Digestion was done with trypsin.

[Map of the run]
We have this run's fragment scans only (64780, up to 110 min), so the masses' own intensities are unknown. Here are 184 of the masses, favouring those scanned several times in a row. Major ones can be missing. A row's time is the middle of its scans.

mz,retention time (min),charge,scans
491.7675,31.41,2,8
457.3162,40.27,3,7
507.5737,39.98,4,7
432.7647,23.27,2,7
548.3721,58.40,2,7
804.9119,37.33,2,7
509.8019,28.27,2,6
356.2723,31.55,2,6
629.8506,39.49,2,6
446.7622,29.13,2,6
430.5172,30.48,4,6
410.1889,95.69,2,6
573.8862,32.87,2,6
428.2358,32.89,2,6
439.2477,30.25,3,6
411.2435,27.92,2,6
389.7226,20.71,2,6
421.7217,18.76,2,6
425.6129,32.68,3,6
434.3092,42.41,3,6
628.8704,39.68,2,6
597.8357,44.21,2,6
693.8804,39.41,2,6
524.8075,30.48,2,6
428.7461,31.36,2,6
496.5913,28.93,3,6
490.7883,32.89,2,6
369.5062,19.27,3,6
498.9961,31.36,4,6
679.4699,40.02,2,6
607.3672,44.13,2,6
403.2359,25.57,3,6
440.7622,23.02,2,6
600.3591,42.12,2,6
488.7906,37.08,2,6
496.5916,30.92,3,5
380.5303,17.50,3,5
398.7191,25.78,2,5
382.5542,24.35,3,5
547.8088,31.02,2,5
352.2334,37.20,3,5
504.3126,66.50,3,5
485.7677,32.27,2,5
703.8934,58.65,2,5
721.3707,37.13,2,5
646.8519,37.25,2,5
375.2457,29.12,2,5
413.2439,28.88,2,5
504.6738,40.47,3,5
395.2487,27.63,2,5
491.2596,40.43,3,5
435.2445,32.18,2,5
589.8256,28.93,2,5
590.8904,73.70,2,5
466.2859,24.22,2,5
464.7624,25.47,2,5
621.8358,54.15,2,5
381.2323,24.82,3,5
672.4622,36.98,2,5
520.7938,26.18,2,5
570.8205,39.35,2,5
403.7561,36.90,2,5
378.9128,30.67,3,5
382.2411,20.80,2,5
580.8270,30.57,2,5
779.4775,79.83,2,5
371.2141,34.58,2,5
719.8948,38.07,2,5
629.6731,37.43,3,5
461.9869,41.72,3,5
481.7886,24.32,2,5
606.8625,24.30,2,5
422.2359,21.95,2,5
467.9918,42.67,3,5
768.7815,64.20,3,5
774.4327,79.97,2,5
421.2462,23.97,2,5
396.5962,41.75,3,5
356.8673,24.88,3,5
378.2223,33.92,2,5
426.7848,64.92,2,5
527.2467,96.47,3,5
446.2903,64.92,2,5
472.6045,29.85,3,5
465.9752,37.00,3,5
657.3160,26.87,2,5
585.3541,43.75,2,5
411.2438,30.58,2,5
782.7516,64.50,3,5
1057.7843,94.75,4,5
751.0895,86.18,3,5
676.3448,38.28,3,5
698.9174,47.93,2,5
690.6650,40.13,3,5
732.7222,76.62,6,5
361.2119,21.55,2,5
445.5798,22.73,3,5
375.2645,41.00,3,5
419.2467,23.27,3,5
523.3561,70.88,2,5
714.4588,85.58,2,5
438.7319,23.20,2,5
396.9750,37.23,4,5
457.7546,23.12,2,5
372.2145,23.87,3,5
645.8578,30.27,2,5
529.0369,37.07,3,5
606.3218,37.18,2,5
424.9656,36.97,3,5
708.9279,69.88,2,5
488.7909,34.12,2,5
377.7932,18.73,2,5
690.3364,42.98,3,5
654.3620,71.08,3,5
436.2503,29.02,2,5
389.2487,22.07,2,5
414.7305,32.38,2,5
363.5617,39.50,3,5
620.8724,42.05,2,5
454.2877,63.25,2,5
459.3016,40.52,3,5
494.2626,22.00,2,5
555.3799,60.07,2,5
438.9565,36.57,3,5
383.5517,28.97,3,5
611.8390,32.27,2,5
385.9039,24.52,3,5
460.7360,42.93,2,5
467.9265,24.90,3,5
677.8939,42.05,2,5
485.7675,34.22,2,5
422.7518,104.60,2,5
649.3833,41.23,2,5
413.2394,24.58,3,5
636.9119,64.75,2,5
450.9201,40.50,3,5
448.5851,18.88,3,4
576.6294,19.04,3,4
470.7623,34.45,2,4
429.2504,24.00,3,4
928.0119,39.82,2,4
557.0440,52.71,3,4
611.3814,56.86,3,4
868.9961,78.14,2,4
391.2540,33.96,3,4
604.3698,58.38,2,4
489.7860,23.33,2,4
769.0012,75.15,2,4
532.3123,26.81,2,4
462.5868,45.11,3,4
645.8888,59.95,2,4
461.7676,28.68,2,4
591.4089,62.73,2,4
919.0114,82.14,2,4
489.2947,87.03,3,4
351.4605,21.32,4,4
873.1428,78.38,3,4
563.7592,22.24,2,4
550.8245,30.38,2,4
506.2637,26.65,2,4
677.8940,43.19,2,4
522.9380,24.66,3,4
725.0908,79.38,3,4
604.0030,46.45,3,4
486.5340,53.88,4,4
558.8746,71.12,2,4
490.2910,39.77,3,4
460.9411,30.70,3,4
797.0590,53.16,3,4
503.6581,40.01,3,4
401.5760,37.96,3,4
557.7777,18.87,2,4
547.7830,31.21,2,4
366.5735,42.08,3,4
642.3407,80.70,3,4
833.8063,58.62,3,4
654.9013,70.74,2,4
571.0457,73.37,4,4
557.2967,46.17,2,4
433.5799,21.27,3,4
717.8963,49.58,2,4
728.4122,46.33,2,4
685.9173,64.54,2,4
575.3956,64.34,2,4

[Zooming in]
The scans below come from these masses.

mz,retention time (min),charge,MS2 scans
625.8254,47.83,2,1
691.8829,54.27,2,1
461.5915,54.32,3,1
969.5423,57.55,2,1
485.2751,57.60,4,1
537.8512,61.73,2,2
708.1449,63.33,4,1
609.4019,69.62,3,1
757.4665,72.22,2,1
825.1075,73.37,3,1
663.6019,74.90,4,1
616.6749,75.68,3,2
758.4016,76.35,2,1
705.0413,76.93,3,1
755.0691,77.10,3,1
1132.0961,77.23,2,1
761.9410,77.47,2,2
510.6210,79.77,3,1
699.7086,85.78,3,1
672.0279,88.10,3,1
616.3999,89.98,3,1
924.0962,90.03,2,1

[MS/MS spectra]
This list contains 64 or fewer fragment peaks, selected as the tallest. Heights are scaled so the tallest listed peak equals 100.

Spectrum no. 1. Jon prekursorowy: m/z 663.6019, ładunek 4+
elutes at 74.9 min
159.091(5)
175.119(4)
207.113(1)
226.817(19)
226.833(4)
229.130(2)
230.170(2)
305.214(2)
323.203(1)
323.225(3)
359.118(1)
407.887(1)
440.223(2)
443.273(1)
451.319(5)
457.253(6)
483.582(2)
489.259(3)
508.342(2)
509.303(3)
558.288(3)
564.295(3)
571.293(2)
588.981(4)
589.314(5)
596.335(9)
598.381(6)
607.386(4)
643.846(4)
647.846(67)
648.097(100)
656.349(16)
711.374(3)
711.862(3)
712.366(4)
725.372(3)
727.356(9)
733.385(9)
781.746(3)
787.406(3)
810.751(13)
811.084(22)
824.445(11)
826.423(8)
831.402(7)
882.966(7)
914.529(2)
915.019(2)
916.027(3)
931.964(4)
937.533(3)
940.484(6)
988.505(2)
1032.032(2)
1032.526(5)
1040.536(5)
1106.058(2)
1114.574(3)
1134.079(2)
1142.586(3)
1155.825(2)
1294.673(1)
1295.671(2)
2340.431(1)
Assigned peaks:
W immonium 159.091
y1 175.119
y4^2+ 229.130
cleaved tag 305.214
y4-NH3 440.223
y4 457.253
b2 509.303
y9^2+ 558.288
y5 571.293
y11^2+ 656.349
y7 831.402
b15-NH3^2+ 1032.032
b15-NH3^2+ M+1 1032.526
y11-NH3 1294.673
y11-NH3 M+1 1295.671
Best match: [TMTpro]-GFTVELWAMPVQRPYNPNAR with an M+1 precursor, probability 90%

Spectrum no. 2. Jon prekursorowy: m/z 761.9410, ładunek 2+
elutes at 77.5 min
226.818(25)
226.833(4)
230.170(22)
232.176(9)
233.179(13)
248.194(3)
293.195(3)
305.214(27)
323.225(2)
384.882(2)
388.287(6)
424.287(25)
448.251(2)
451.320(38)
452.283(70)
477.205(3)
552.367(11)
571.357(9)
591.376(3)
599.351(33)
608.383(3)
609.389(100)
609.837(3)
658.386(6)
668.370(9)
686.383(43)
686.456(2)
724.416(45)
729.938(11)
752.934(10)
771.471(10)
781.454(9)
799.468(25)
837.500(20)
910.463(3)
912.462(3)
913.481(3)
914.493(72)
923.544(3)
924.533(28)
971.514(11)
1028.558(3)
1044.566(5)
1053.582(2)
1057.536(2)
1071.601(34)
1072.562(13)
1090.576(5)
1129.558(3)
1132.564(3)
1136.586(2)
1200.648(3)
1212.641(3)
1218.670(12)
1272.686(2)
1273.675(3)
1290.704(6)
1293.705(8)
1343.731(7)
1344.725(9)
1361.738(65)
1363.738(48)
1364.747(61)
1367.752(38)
Assigned peaks:
cleaved tag 305.214
a1 424.287
y1 451.320
b1 452.283
y2 552.367
a2 571.357
y3-H2O 591.376
b2 599.351
y3 609.389
a3 658.386
b3-H2O 668.370
b3 686.383
y4 724.416
prec-H2O^2+ 752.934
a4 771.471
b4-H2O 781.454
b4 799.468
y5 837.500
b5 914.493
y6 924.533
b6 971.514
a7 1044.566
y7-H2O 1053.582
y7 1071.601
b7 1072.562
Best match: [TMTpro]-FFSIDGTK[TMTpro], probability 99%

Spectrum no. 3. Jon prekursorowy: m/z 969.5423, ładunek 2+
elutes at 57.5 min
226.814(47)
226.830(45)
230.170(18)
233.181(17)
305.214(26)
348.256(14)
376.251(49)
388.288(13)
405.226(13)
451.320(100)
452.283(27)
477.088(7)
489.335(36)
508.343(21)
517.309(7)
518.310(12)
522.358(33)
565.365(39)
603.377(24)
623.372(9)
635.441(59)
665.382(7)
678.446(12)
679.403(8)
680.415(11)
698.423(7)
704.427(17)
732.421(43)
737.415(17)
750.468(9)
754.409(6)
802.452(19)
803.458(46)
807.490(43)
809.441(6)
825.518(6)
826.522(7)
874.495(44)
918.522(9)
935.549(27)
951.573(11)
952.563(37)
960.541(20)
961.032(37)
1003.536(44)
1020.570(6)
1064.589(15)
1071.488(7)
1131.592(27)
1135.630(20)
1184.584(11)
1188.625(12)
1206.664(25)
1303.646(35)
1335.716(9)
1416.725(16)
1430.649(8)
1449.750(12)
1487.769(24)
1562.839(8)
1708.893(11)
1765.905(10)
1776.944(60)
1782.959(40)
Assigned peaks:
cleaved tag 305.214
a1 348.256
b1 376.251
y1 451.320
b2 489.335
y2 522.358
b3 603.377
y3 635.441
a4 704.427
b4 732.421
y4 750.468
b5 803.458
y5 807.490
b6 874.495
y6-NH3 918.522
y6 935.549
prec-H2O^2+ 960.541
prec-NH3^2+ 961.032
b7 1003.536
y7 1064.589
b8 1131.592
y8 1135.630
b9 1188.625
y9 1206.664
b10 1303.646
y10 1335.716
b11 1416.725
y11 1449.750
b12 1487.769
y12 1562.839
Best match: [TMTpro]-ALNEAAEQGDLAK[TMTpro], probability 99%

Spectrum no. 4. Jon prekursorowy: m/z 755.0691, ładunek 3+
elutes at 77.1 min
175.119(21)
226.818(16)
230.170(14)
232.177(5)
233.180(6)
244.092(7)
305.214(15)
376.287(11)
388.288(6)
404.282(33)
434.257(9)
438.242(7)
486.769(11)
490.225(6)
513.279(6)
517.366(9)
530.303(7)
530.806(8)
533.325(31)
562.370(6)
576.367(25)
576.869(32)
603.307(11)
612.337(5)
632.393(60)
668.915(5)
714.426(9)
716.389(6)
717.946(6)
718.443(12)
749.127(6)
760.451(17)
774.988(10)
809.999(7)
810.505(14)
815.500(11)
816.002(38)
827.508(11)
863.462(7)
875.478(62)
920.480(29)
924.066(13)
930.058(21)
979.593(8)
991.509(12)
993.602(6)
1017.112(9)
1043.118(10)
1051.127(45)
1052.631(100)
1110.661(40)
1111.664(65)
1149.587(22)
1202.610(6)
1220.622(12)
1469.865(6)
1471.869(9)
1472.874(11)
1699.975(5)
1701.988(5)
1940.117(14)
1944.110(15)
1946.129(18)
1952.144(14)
Assigned peaks:
y1 175.119
cleaved tag 305.214
b1 434.257
y4 490.225
b2 533.325
y5 603.307
b3 632.393
y6 716.389
b4 760.451
y7 863.462
b5 875.478
y8 920.480
y11 1149.587
y12-H2O 1202.610
y12 1220.622
Best match: [TMTpro]-EVVQDPAAGTAGFLIEADR, probability 99%
Probable second peptide in the scan: [TMTpro]-VLDSK[TMTpro]PSVLALNIQR (3+, m/z 754.46): b2 517.366, y4 530.303, y6 714.426, y7 827.508, y10 1110.661

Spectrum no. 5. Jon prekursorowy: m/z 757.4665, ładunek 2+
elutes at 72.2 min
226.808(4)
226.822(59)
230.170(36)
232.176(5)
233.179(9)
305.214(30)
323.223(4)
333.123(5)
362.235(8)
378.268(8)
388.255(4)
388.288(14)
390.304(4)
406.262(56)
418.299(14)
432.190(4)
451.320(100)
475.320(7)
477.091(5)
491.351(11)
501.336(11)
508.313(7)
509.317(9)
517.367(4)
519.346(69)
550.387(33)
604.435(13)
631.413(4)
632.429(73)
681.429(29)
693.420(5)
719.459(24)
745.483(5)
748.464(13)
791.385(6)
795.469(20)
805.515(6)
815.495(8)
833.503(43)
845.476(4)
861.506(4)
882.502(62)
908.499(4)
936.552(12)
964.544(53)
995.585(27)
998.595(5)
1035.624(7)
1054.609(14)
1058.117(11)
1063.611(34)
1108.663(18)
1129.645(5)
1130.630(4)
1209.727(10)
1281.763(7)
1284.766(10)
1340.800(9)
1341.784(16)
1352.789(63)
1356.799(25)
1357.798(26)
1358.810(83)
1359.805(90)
Assigned peaks:
cleaved tag 305.214
int. SNM 333.123
a1 378.268
b1 406.262
int. SNMV 432.190
y1 451.320
a2 491.351
b2-H2O 501.336
b2 519.346
y2 550.387
a3 604.435
b3 632.429
y3 681.429
b4 719.459
prec-H2O^2+ 748.464
y4 795.469
b5-H2O 815.495
b5 833.503
y5 882.502
a6 936.552
b6 964.544
y6 995.585
a7 1035.624
b7 1063.611
y7 1108.663
Best match: [TMTpro]-TLISNMVK[TMTpro], probability 99%

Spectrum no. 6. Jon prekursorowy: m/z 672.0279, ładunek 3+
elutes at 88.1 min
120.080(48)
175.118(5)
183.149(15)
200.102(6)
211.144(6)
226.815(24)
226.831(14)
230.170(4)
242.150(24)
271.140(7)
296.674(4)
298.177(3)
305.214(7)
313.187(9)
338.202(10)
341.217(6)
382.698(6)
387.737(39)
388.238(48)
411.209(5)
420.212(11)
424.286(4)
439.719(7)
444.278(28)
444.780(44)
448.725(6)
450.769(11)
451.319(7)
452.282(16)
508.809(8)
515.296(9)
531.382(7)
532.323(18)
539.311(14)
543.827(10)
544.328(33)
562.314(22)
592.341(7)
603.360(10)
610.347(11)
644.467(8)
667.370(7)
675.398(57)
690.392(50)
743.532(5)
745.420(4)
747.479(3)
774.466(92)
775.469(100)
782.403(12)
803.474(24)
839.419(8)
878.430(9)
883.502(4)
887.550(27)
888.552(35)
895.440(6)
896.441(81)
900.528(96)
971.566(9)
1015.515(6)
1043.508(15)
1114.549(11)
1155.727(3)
Assigned peaks:
F immonium 120.080
y1 175.118
int. PLS 298.177
cleaved tag 305.214
a1 424.286
y8^2+ 450.769
b1 452.282
y4-NH3 515.296
y4 532.323
b2 539.311
b3-H2O 592.341
y5 603.360
b3 610.347
b4 667.370
y6 690.392
b5 782.403
y7 803.474
b6 839.419
b7-H2O 878.430
y8-NH3 883.502
b7 896.441
y8 900.528
y9 971.566
a8 1015.515
b8 1043.508
b9 1114.549
Best match: [TMTpro]-FSAGDGGFAPLSAPLFR, probability 99%

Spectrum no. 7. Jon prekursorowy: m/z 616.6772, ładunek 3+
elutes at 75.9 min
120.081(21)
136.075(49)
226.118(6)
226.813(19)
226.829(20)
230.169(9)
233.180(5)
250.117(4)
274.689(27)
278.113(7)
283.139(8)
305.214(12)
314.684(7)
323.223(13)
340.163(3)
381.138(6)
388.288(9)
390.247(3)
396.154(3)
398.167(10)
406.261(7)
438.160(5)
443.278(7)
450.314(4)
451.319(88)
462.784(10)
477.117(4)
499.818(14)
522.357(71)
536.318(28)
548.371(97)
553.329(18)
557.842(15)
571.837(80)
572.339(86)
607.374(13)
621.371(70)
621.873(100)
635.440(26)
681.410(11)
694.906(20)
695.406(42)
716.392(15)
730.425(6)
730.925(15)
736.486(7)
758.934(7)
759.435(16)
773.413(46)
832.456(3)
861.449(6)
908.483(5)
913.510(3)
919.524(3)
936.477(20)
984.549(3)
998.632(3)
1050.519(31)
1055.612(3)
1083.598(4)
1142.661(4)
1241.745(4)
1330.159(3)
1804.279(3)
Assigned peaks:
F immonium 120.081
Y immonium 136.075
cleaved tag 305.214
b1 406.261
y1 451.319
y2 522.357
b2 553.329
y3 635.440
b3 716.392
b4 773.413
a5 908.483
b5 936.477
b6 1050.519
Best match: [TMTpro]-TFYGYNYLAK[TMTpro], probability 99%

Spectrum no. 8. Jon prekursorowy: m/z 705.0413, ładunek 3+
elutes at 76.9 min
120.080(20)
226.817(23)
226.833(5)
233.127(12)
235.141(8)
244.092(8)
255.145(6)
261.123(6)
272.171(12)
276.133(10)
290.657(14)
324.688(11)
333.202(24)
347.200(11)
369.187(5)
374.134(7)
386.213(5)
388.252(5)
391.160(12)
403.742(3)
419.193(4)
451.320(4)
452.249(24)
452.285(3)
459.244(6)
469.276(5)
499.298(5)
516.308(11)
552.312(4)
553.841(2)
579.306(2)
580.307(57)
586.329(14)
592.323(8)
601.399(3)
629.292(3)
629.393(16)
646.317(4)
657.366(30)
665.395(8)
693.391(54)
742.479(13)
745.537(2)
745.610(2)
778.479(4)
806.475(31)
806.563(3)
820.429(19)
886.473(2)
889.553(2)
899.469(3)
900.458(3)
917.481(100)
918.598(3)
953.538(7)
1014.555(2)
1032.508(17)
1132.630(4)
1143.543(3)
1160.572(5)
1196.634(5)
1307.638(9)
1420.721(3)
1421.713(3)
Assigned peaks:
F immonium 120.080
int. PY-CO 233.127
int. QD 244.092
y2-NH3 255.145
int. PY 261.123
y2 272.171
int. FQ 276.133
y3-NH3 369.187
y3 386.213
int. FQD 391.160
int. PYAS 419.193
b1 452.249
y8^2+ 459.244
y4 499.298
b2-CH4SO 516.308
a2 552.312
b2 580.307
y5 586.329
b3-CH4SO 629.393
int. PYASLN 646.317
y6 657.366
a3 665.395
b3 693.391
b4-CH4SO 742.479
a4 778.479
b4 806.475
y7 820.429
y8-H2O 899.469
y8-NH3 900.458
y8 917.481
b5 953.538
y9 1032.508
b7-CH4SO 1132.630
y10-NH3 1143.543
y10 1160.572
b7 1196.634
y11 1307.638
y12 1420.721
y12 M+1 1421.713
Best match: [TMTpro]-M[Oxidation]QIIFQDPYASLNPR, probability 99%

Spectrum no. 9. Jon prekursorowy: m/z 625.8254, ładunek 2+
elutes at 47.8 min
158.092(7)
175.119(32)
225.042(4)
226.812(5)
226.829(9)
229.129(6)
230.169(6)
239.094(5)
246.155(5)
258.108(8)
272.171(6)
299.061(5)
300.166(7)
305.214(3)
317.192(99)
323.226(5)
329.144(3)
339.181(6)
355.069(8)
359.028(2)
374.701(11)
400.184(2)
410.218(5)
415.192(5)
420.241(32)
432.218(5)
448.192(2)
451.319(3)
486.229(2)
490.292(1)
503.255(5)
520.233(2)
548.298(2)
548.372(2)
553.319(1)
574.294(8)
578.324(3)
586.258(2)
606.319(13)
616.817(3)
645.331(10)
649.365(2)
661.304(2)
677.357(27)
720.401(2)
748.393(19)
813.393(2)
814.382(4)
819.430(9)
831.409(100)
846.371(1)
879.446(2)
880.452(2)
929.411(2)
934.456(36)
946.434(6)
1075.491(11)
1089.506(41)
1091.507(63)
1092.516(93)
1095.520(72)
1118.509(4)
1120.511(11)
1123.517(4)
Assigned peaks:
y1-NH3 158.092
y1 175.119
y2-NH3 229.129
y2 246.155
int. AAD 258.108
y3-NH3 300.166
cleaved tag 305.214
y3 317.192
int. AAAD 329.144
y4-NH3 415.192
b1 420.241
y4 432.218
y5-NH3 486.229
y5 503.255
y6 574.294
a2 578.324
b2 606.319
prec-H2O^2+ 616.817
y7 645.331
a3 649.365
b3 677.357
a4 720.401
b4 748.393
y8-H2O 813.393
y8-NH3 814.382
b5 819.430
y8 831.409
b6 934.456
Best match: [TMTpro]-DWAAADAAR, probability 99%

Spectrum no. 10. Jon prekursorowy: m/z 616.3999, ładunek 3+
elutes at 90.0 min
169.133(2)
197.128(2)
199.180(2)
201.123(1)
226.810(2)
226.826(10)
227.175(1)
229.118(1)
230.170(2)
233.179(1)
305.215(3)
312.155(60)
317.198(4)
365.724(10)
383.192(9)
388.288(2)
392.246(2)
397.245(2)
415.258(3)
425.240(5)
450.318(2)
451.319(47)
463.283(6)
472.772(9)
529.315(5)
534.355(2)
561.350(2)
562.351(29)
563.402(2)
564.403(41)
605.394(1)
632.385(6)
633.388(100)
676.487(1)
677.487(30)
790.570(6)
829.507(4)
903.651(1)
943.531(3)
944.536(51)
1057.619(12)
Assigned peaks:
int. PV-CO 169.133
int. PV 197.128
int. LI-CO 199.180
int. DL-CO 201.123
int. LI 227.175
int. DL 229.118
cleaved tag 305.215
int. PVD 312.155
int. APVD 383.192
b1 392.246
int. PVDL 425.240
y1 451.319
b2 463.283
a3 534.355
b3 562.351
y2 564.403
a4 605.394
b4 633.388
y3 677.487
y4 790.570
b6 829.507
y5 903.651
b7 944.536
b8 1057.619
Best match: [TMTpro]-SAVAPVDLILLK[TMTpro], probability 99%

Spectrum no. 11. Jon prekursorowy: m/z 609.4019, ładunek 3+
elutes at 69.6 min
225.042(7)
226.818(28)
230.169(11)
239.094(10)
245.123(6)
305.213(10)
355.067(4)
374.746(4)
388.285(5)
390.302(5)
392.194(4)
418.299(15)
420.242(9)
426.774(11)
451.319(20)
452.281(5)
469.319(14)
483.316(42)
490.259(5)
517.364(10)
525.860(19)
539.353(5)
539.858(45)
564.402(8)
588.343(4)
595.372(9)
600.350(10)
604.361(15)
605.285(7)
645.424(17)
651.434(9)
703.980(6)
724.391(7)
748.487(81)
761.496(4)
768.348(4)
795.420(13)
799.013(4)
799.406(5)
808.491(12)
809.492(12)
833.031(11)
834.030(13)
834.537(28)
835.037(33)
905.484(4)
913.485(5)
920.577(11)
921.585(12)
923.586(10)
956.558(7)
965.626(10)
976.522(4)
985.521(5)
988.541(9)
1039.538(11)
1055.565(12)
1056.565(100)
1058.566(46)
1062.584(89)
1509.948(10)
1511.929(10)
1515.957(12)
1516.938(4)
Assigned peaks:
cleaved tag 305.213
y4^2+ 374.746
b1 420.242
b2^2+ 426.774
y1 451.319
b3^2+ 483.316
b4^2+ 539.858
y2 564.402
y3 651.434
y7^2+ 703.980
y4 748.487
b2-H2O 834.537
b3 965.626
Best match: [TMTpro]-DK[TMTpro]LIPSLK[TMTpro], probability 99%
Probable second peptide in the scan: [TMTpro]-FVEDYTYDVTDR (3+, m/z 609.63): y4 490.259, y5 605.285, y6 768.348, b4 795.420

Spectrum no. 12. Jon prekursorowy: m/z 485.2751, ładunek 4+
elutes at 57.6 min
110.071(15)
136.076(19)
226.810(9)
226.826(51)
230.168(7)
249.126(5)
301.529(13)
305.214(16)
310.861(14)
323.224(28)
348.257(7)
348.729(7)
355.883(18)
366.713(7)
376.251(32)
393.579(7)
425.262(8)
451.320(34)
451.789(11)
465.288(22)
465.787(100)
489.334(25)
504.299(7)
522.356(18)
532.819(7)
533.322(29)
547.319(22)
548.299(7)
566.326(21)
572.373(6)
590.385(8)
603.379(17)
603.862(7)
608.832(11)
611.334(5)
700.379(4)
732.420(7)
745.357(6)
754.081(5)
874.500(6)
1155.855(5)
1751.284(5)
Same neutral mass as scan 3, in a different charge state and at about the same time. Shared peaks include scan 3's b1, b2, b3, b4, b6, y1 and y2.
Assigned peaks:
cleaved tag 305.214
a1 348.257
b1 376.251
y1 451.320
b2 489.334
y2 522.356
b3 603.379
b4 732.420
b6 874.500
Best match: [TMTpro]-ALNEAAEQGDLAK[TMTpro], probability 99%

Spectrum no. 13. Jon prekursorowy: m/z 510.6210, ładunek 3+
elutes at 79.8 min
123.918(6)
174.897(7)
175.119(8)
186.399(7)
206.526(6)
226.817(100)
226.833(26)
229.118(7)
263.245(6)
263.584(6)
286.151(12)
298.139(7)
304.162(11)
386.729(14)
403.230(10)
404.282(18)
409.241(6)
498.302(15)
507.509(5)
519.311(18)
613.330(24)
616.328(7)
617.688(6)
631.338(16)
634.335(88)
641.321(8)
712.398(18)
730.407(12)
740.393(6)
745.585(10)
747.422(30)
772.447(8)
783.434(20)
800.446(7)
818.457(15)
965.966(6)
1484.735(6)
Assigned peaks: -
Best match: none found

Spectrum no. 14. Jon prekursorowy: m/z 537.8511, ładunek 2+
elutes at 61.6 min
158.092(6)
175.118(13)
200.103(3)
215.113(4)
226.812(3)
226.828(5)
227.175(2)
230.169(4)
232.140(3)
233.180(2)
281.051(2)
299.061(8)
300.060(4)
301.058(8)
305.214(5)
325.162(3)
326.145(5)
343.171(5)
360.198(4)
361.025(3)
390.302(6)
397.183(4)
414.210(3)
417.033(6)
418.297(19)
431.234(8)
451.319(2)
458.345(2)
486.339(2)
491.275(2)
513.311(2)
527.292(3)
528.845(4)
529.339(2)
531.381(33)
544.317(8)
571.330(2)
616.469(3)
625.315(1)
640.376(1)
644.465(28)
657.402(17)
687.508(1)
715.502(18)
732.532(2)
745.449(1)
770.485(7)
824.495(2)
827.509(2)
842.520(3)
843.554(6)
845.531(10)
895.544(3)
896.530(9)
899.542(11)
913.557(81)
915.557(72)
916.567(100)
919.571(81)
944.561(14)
Assigned peaks:
y1-NH3 158.092
y1 175.118
y2-NH3 215.113
y2 232.140
cleaved tag 305.214
y3-NH3 343.171
y3 360.198
a1 390.302
y4-NH3 414.210
b1 418.297
y4 431.234
y5-NH3 527.292
prec-H2O^2+ 528.845
prec-NH3^2+ 529.339
b2 531.381
y5 544.317
a3 616.469
y6-NH3 640.376
b3 644.465
y6 657.402
a4 687.508
b4 715.502
b5 843.554
Best match: [TMTpro]-LLLAQGR, probability 99%

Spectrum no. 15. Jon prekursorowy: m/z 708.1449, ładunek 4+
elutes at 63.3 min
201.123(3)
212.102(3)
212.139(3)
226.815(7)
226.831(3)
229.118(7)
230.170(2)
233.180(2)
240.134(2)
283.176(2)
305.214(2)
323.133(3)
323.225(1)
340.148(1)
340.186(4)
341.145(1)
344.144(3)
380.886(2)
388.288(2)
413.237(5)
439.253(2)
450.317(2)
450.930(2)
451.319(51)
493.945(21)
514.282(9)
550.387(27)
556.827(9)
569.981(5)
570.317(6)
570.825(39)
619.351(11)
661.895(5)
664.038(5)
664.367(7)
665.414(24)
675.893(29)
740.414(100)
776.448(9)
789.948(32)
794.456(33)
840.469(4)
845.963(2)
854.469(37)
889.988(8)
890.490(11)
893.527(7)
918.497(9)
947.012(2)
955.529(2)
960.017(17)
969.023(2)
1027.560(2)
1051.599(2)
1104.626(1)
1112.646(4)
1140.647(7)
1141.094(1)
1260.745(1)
Assigned peaks:
int. TV 201.123
int. EV 229.118
cleaved tag 305.214
int. PIE 340.186
int. VED 344.144
b7^3+ 380.886
b8^3+ 413.237
int. PIEV 439.253
b9^3+ 450.930
y1 451.319
b10^3+ 493.945
b6^2+ 514.282
y2 550.387
b12^3+ 569.981
b12^3+ M+1 570.317
b7^2+ 570.825
b8^2+ 619.351
y3 665.414
b9^2+ 675.893
b10^2+ 740.414
y4-H2O 776.448
b11^2+ 789.948
y4 794.456
b12-NH3^2+ 845.963
b12^2+ 854.469
b13^2+ 889.988
b13^2+ M+1 890.490
y5 893.527
b14^2+ 918.497
b15-H2O^2+ 960.017
b15^2+ 969.023
b6 1027.560
y7 1051.599
y8-H2O 1104.626
a7 1112.646
b7 1140.647
Best match: [TMTpro]-VREHSNLPIEVEAGTVEDVK[TMTpro], probability 99%

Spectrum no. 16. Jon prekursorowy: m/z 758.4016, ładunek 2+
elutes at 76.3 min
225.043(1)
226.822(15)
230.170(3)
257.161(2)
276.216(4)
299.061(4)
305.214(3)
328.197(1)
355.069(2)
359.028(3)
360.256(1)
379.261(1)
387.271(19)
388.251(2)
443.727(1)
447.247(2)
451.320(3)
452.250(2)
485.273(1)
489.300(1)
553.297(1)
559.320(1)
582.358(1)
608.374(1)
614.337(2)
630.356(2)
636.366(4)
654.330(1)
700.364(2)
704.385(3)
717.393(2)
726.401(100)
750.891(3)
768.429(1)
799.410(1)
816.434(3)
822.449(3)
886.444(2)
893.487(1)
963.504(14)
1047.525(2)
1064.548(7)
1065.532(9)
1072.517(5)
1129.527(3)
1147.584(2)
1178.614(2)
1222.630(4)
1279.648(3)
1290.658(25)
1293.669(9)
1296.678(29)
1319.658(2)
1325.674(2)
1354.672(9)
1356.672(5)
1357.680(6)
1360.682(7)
Assigned peaks:
y2-NH3 257.161
cleaved tag 305.214
y3 387.271
b1 452.250
y4-NH3 485.273
b2-CH4SO 489.300
b2 553.297
y5 559.320
y6 630.356
b3-CH4SO 636.366
b3 700.364
prec-CH4SO^2+ 726.401
y7-NH3 799.410
y7 816.434
b4-CH4SO 822.449
b4 886.444
b5-CH4SO 893.487
y8 963.504
y9-NH3 1047.525
y9 1064.548
b7-CH4SO 1065.532
b7 1129.527
b8-CH4SO 1178.614
Best match: [TMTpro]-M[Oxidation]TFWAGDLVR, probability 99%

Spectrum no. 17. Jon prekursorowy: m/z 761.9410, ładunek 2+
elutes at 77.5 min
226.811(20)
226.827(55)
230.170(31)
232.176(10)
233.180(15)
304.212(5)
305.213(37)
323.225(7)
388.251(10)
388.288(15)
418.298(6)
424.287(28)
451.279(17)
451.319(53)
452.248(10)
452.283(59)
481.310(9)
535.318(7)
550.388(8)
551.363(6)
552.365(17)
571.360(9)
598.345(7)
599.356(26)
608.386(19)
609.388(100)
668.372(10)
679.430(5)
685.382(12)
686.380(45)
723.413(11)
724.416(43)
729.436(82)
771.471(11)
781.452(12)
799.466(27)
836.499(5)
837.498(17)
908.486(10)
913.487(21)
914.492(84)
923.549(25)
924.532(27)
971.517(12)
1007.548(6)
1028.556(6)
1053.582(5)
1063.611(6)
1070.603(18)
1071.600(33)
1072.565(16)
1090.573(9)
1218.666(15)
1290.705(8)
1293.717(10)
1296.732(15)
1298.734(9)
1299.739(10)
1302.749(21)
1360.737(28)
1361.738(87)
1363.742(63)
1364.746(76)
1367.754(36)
The same precursor as scan 2 and at about the same time. Shared peaks include that scan's b7, y1, y2, y3, y4, y5, y6 and y7.
Assigned peaks:
cleaved tag 305.213
a1 424.287
y1 451.319
b1 452.283
y2 552.365
a2 571.360
b2 599.356
y3 609.388
b3-H2O 668.372
b3 686.380
y4 724.416
a4 771.471
b4-H2O 781.452
b4 799.466
y5 837.498
b5 914.492
y6 924.532
b6 971.517
y7-H2O 1053.582
y7 1071.600
b7 1072.565
Best match: [TMTpro]-FFSIDGTK[TMTpro], probability 99%

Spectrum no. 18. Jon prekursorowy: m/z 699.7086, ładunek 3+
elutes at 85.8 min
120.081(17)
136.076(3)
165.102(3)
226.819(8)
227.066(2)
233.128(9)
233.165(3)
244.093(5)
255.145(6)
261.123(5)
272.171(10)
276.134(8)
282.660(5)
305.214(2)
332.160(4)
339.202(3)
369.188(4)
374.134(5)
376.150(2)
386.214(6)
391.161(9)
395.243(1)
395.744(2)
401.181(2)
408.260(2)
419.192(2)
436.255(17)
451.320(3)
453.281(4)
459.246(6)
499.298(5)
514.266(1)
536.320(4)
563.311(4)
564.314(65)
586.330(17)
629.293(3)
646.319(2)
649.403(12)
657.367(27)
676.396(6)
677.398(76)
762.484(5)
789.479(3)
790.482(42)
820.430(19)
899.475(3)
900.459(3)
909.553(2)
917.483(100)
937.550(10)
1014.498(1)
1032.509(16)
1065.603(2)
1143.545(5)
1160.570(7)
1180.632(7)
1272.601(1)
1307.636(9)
Compared with scan 8, this peptide measures about 16.00 Da lighter. Shared peaks include scan 8's y5, y6, y7, y8, y8^2+, y9, y10 and y11. Moved by the same mass: scan 8's b1 to 436.255, b2 to 564.314, b3 to 677.398, b4 to 790.482, b5 to 937.550.
Assigned peaks:
F immonium 120.081
Y immonium 136.076
int. PY-CO 233.128
int. QD 244.093
y2-NH3 255.145
int. PY 261.123
y2 272.171
int. FQ 276.134
cleaved tag 305.214
int. PYA 332.160
y3-NH3 369.188
int. DPY 376.150
y3 386.214
int. FQD 391.161
a1 408.260
int. PYAS 419.192
b1 436.255
y8^2+ 459.246
y4 499.298
a2 536.320
b2 564.314
y5 586.330
int. PYASLN 646.319
a3 649.403
y6 657.367
b3 677.398
a4 762.484
b4 790.482
y7 820.430
y8-H2O 899.475
y8-NH3 900.459
a5 909.553
y8 917.483
b5 937.550
y9-H2O 1014.498
y9 1032.509
b6 1065.603
y10-NH3 1143.545
y10 1160.570
b7 1180.632
y11 1307.636
Best match: [TMTpro]-MQIIFQDPYASLNPR, probability 99%

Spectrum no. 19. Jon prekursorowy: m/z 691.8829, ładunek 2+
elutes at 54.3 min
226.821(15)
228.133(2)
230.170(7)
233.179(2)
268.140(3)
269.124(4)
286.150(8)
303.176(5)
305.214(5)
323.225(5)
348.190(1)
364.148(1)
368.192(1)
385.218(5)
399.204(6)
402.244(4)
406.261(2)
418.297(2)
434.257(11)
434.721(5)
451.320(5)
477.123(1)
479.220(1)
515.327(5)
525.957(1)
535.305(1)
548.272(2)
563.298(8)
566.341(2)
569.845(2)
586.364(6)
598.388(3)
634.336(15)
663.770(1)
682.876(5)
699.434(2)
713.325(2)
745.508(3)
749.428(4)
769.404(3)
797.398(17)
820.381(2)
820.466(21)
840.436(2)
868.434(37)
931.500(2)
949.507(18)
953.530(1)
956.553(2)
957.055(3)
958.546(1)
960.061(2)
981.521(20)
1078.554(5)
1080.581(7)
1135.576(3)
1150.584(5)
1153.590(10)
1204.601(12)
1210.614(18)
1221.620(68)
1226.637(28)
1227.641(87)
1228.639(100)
Assigned peaks:
y2-NH3 286.150
y2 303.176
cleaved tag 305.214
int. YAL 348.190
int. EAY 364.148
y3-NH3 385.218
y3 402.244
a1 406.261
b1 434.257
y4 515.327
a2 535.305
b2 563.298
y5 586.364
b3 634.336
prec-H2O^2+ 682.876
y6 749.428
a4 769.404
b4 797.398
y7 820.466
a5 840.436
b5 868.434
y8-H2O 931.500
y8 949.507
a6 953.530
b6 981.521
b7 1080.581
Best match: [TMTpro]-EEAYALVQR, probability 99%

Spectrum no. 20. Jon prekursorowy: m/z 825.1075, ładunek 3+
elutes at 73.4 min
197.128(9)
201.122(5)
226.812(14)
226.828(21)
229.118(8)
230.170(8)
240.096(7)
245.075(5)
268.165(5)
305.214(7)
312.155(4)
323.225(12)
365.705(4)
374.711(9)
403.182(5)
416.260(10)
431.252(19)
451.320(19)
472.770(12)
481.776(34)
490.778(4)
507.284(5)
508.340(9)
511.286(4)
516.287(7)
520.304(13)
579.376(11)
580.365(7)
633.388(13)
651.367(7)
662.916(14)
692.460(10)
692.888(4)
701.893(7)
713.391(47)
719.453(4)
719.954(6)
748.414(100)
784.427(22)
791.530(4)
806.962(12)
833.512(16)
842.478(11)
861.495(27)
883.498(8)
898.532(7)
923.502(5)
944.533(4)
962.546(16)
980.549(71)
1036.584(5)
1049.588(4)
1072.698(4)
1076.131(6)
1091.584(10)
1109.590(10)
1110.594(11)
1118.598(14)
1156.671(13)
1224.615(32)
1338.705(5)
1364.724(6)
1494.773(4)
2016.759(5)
Assigned peaks:
int. PV 197.128
int. SI 201.122
int. ID 229.118
int. DE 245.075
int. PVA 268.165
cleaved tag 305.214
int. SSID 403.182
y4 416.260
y10-H2O^2+ 481.776
y10^2+ 490.778
b3 520.304
b4 633.388
y7 713.391
b5 748.414
y8 784.427
b6 861.495
y9 883.498
b7-H2O 944.533
b7 962.546
y10 980.549
b8 1049.588
y11-H2O 1091.584
y11 1109.590
y11 M+1 1110.594
b9-H2O 1118.598
y12 1224.615
b11 1364.724
Best match: [TMTpro]-GGTIDITSSIDEPVAPAEGIAR, probability 99%

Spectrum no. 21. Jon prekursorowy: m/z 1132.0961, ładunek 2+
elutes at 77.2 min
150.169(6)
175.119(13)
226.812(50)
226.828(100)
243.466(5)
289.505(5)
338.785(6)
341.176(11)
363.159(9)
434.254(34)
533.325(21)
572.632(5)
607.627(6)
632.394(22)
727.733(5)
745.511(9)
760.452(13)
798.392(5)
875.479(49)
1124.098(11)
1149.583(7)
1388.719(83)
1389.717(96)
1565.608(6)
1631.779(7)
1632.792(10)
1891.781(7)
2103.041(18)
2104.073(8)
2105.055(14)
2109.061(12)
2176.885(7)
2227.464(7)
Same neutral mass as scan 4, in a different charge state and at about the same time. Shared peaks include scan 4's b1, b2, b3, b4, b5, y1 and y11.
Assigned peaks:
y1 175.119
b1 434.254
b2 533.325
b3 632.394
b4 760.452
b5 875.479
y11 1149.583
y14 1388.719
y14 M+1 1389.717
Best match: [TMTpro]-EVVQDPAAGTAGFLIEADR, probability 90%

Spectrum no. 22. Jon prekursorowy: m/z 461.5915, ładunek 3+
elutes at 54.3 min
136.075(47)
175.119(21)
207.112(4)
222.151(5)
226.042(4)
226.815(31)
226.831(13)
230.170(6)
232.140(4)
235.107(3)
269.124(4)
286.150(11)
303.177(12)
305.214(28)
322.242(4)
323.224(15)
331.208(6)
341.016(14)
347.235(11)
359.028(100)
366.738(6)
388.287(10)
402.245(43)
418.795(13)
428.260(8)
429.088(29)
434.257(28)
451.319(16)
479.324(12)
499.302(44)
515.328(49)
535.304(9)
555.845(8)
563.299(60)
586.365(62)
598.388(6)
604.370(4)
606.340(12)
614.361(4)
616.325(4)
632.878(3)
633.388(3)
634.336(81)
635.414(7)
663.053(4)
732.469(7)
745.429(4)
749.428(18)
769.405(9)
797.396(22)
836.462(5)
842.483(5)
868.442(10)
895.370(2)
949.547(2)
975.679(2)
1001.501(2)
The same neutral mass as scan 19, in a different charge state and at about the same time. Shared peaks include scan 19's b3, b4, b5, y2, y3, y4, y5 and y6.
Assigned peaks:
Y immonium 136.075
y1 175.119
int. AY-CO 207.112
int. AY 235.107
y2-NH3 286.150
y2 303.177
cleaved tag 305.214
y3 402.245
b1 434.257
y4 515.328
a2 535.304
b2 563.299
y5 586.365
a3 606.340
b3-H2O 616.325
b3 634.336
y6 749.428
a4 769.405
b4 797.396
b5 868.442
Best match: [TMTpro]-EEAYALVQR, probability 99%

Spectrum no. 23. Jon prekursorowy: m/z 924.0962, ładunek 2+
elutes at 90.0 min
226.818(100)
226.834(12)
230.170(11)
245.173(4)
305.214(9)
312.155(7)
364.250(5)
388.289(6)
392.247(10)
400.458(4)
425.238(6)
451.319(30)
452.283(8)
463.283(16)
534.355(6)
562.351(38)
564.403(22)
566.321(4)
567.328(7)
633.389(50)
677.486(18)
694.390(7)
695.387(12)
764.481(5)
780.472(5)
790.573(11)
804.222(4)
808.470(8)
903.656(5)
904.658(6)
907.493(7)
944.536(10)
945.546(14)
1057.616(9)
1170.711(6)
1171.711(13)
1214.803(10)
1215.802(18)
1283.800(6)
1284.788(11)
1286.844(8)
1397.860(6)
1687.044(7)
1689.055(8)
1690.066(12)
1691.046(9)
The same neutral mass as scan 10, at another charge and at about the same time. Shared peaks include scan 10's b4, b7, b8, y1, y2, y3, y4 and y5.
Assigned peaks:
cleaved tag 305.214
int. PVD 312.155
a1 364.250
b1 392.247
int. PVDL 425.238
y1 451.319
b2 463.283
a3 534.355
b3 562.351
y2 564.403
b4 633.389
y3 677.486
y4 790.573
y5 903.656
b7 944.536
b8 1057.616
b9 1170.711
y8 1214.803
Best match: [TMTpro]-SAVAPVDLILLK[TMTpro], probability 99%

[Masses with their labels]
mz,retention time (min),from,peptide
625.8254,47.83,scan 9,[TMTpro]-DWAAADAAR
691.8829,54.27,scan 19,[TMTpro]-EEAYALVQR
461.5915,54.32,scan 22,[TMTpro]-EEAYALVQR
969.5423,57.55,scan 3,[TMTpro]-ALNEAAEQGDLAK[TMTpro]
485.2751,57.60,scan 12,[TMTpro]-ALNEAAEQGDLAK[TMTpro]
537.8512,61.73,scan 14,[TMTpro]-LLLAQGR
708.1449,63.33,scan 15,[TMTpro]-VREHSNLPIEVEAGTVEDVK[TMTpro]
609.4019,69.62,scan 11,[TMTpro]-DK[TMTpro]LIPSLK[TMTpro]
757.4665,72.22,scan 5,[TMTpro]-TLISNMVK[TMTpro]
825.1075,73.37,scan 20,[TMTpro]-GGTIDITSSIDEPVAPAEGIAR
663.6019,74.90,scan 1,[TMTpro]-GFTVELWAMPVQRPYNPNAR with an M+1 precursor
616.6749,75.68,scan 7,[TMTpro]-TFYGYNYLAK[TMTpro]
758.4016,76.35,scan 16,[TMTpro]-M[Oxidation]TFWAGDLVR
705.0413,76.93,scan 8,[TMTpro]-M[Oxidation]QIIFQDPYASLNPR
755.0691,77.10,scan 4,[TMTpro]-EVVQDPAAGTAGFLIEADR
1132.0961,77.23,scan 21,[TMTpro]-EVVQDPAAGTAGFLIEADR
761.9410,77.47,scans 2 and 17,[TMTpro]-FFSIDGTK[TMTpro]
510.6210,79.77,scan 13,unknown
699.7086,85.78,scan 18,[TMTpro]-MQIIFQDPYASLNPR
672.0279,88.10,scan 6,[TMTpro]-FSAGDGGFAPLSAPLFR
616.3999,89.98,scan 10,[TMTpro]-SAVAPVDLILLK[TMTpro]
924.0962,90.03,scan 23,[TMTpro]-SAVAPVDLILLK[TMTpro]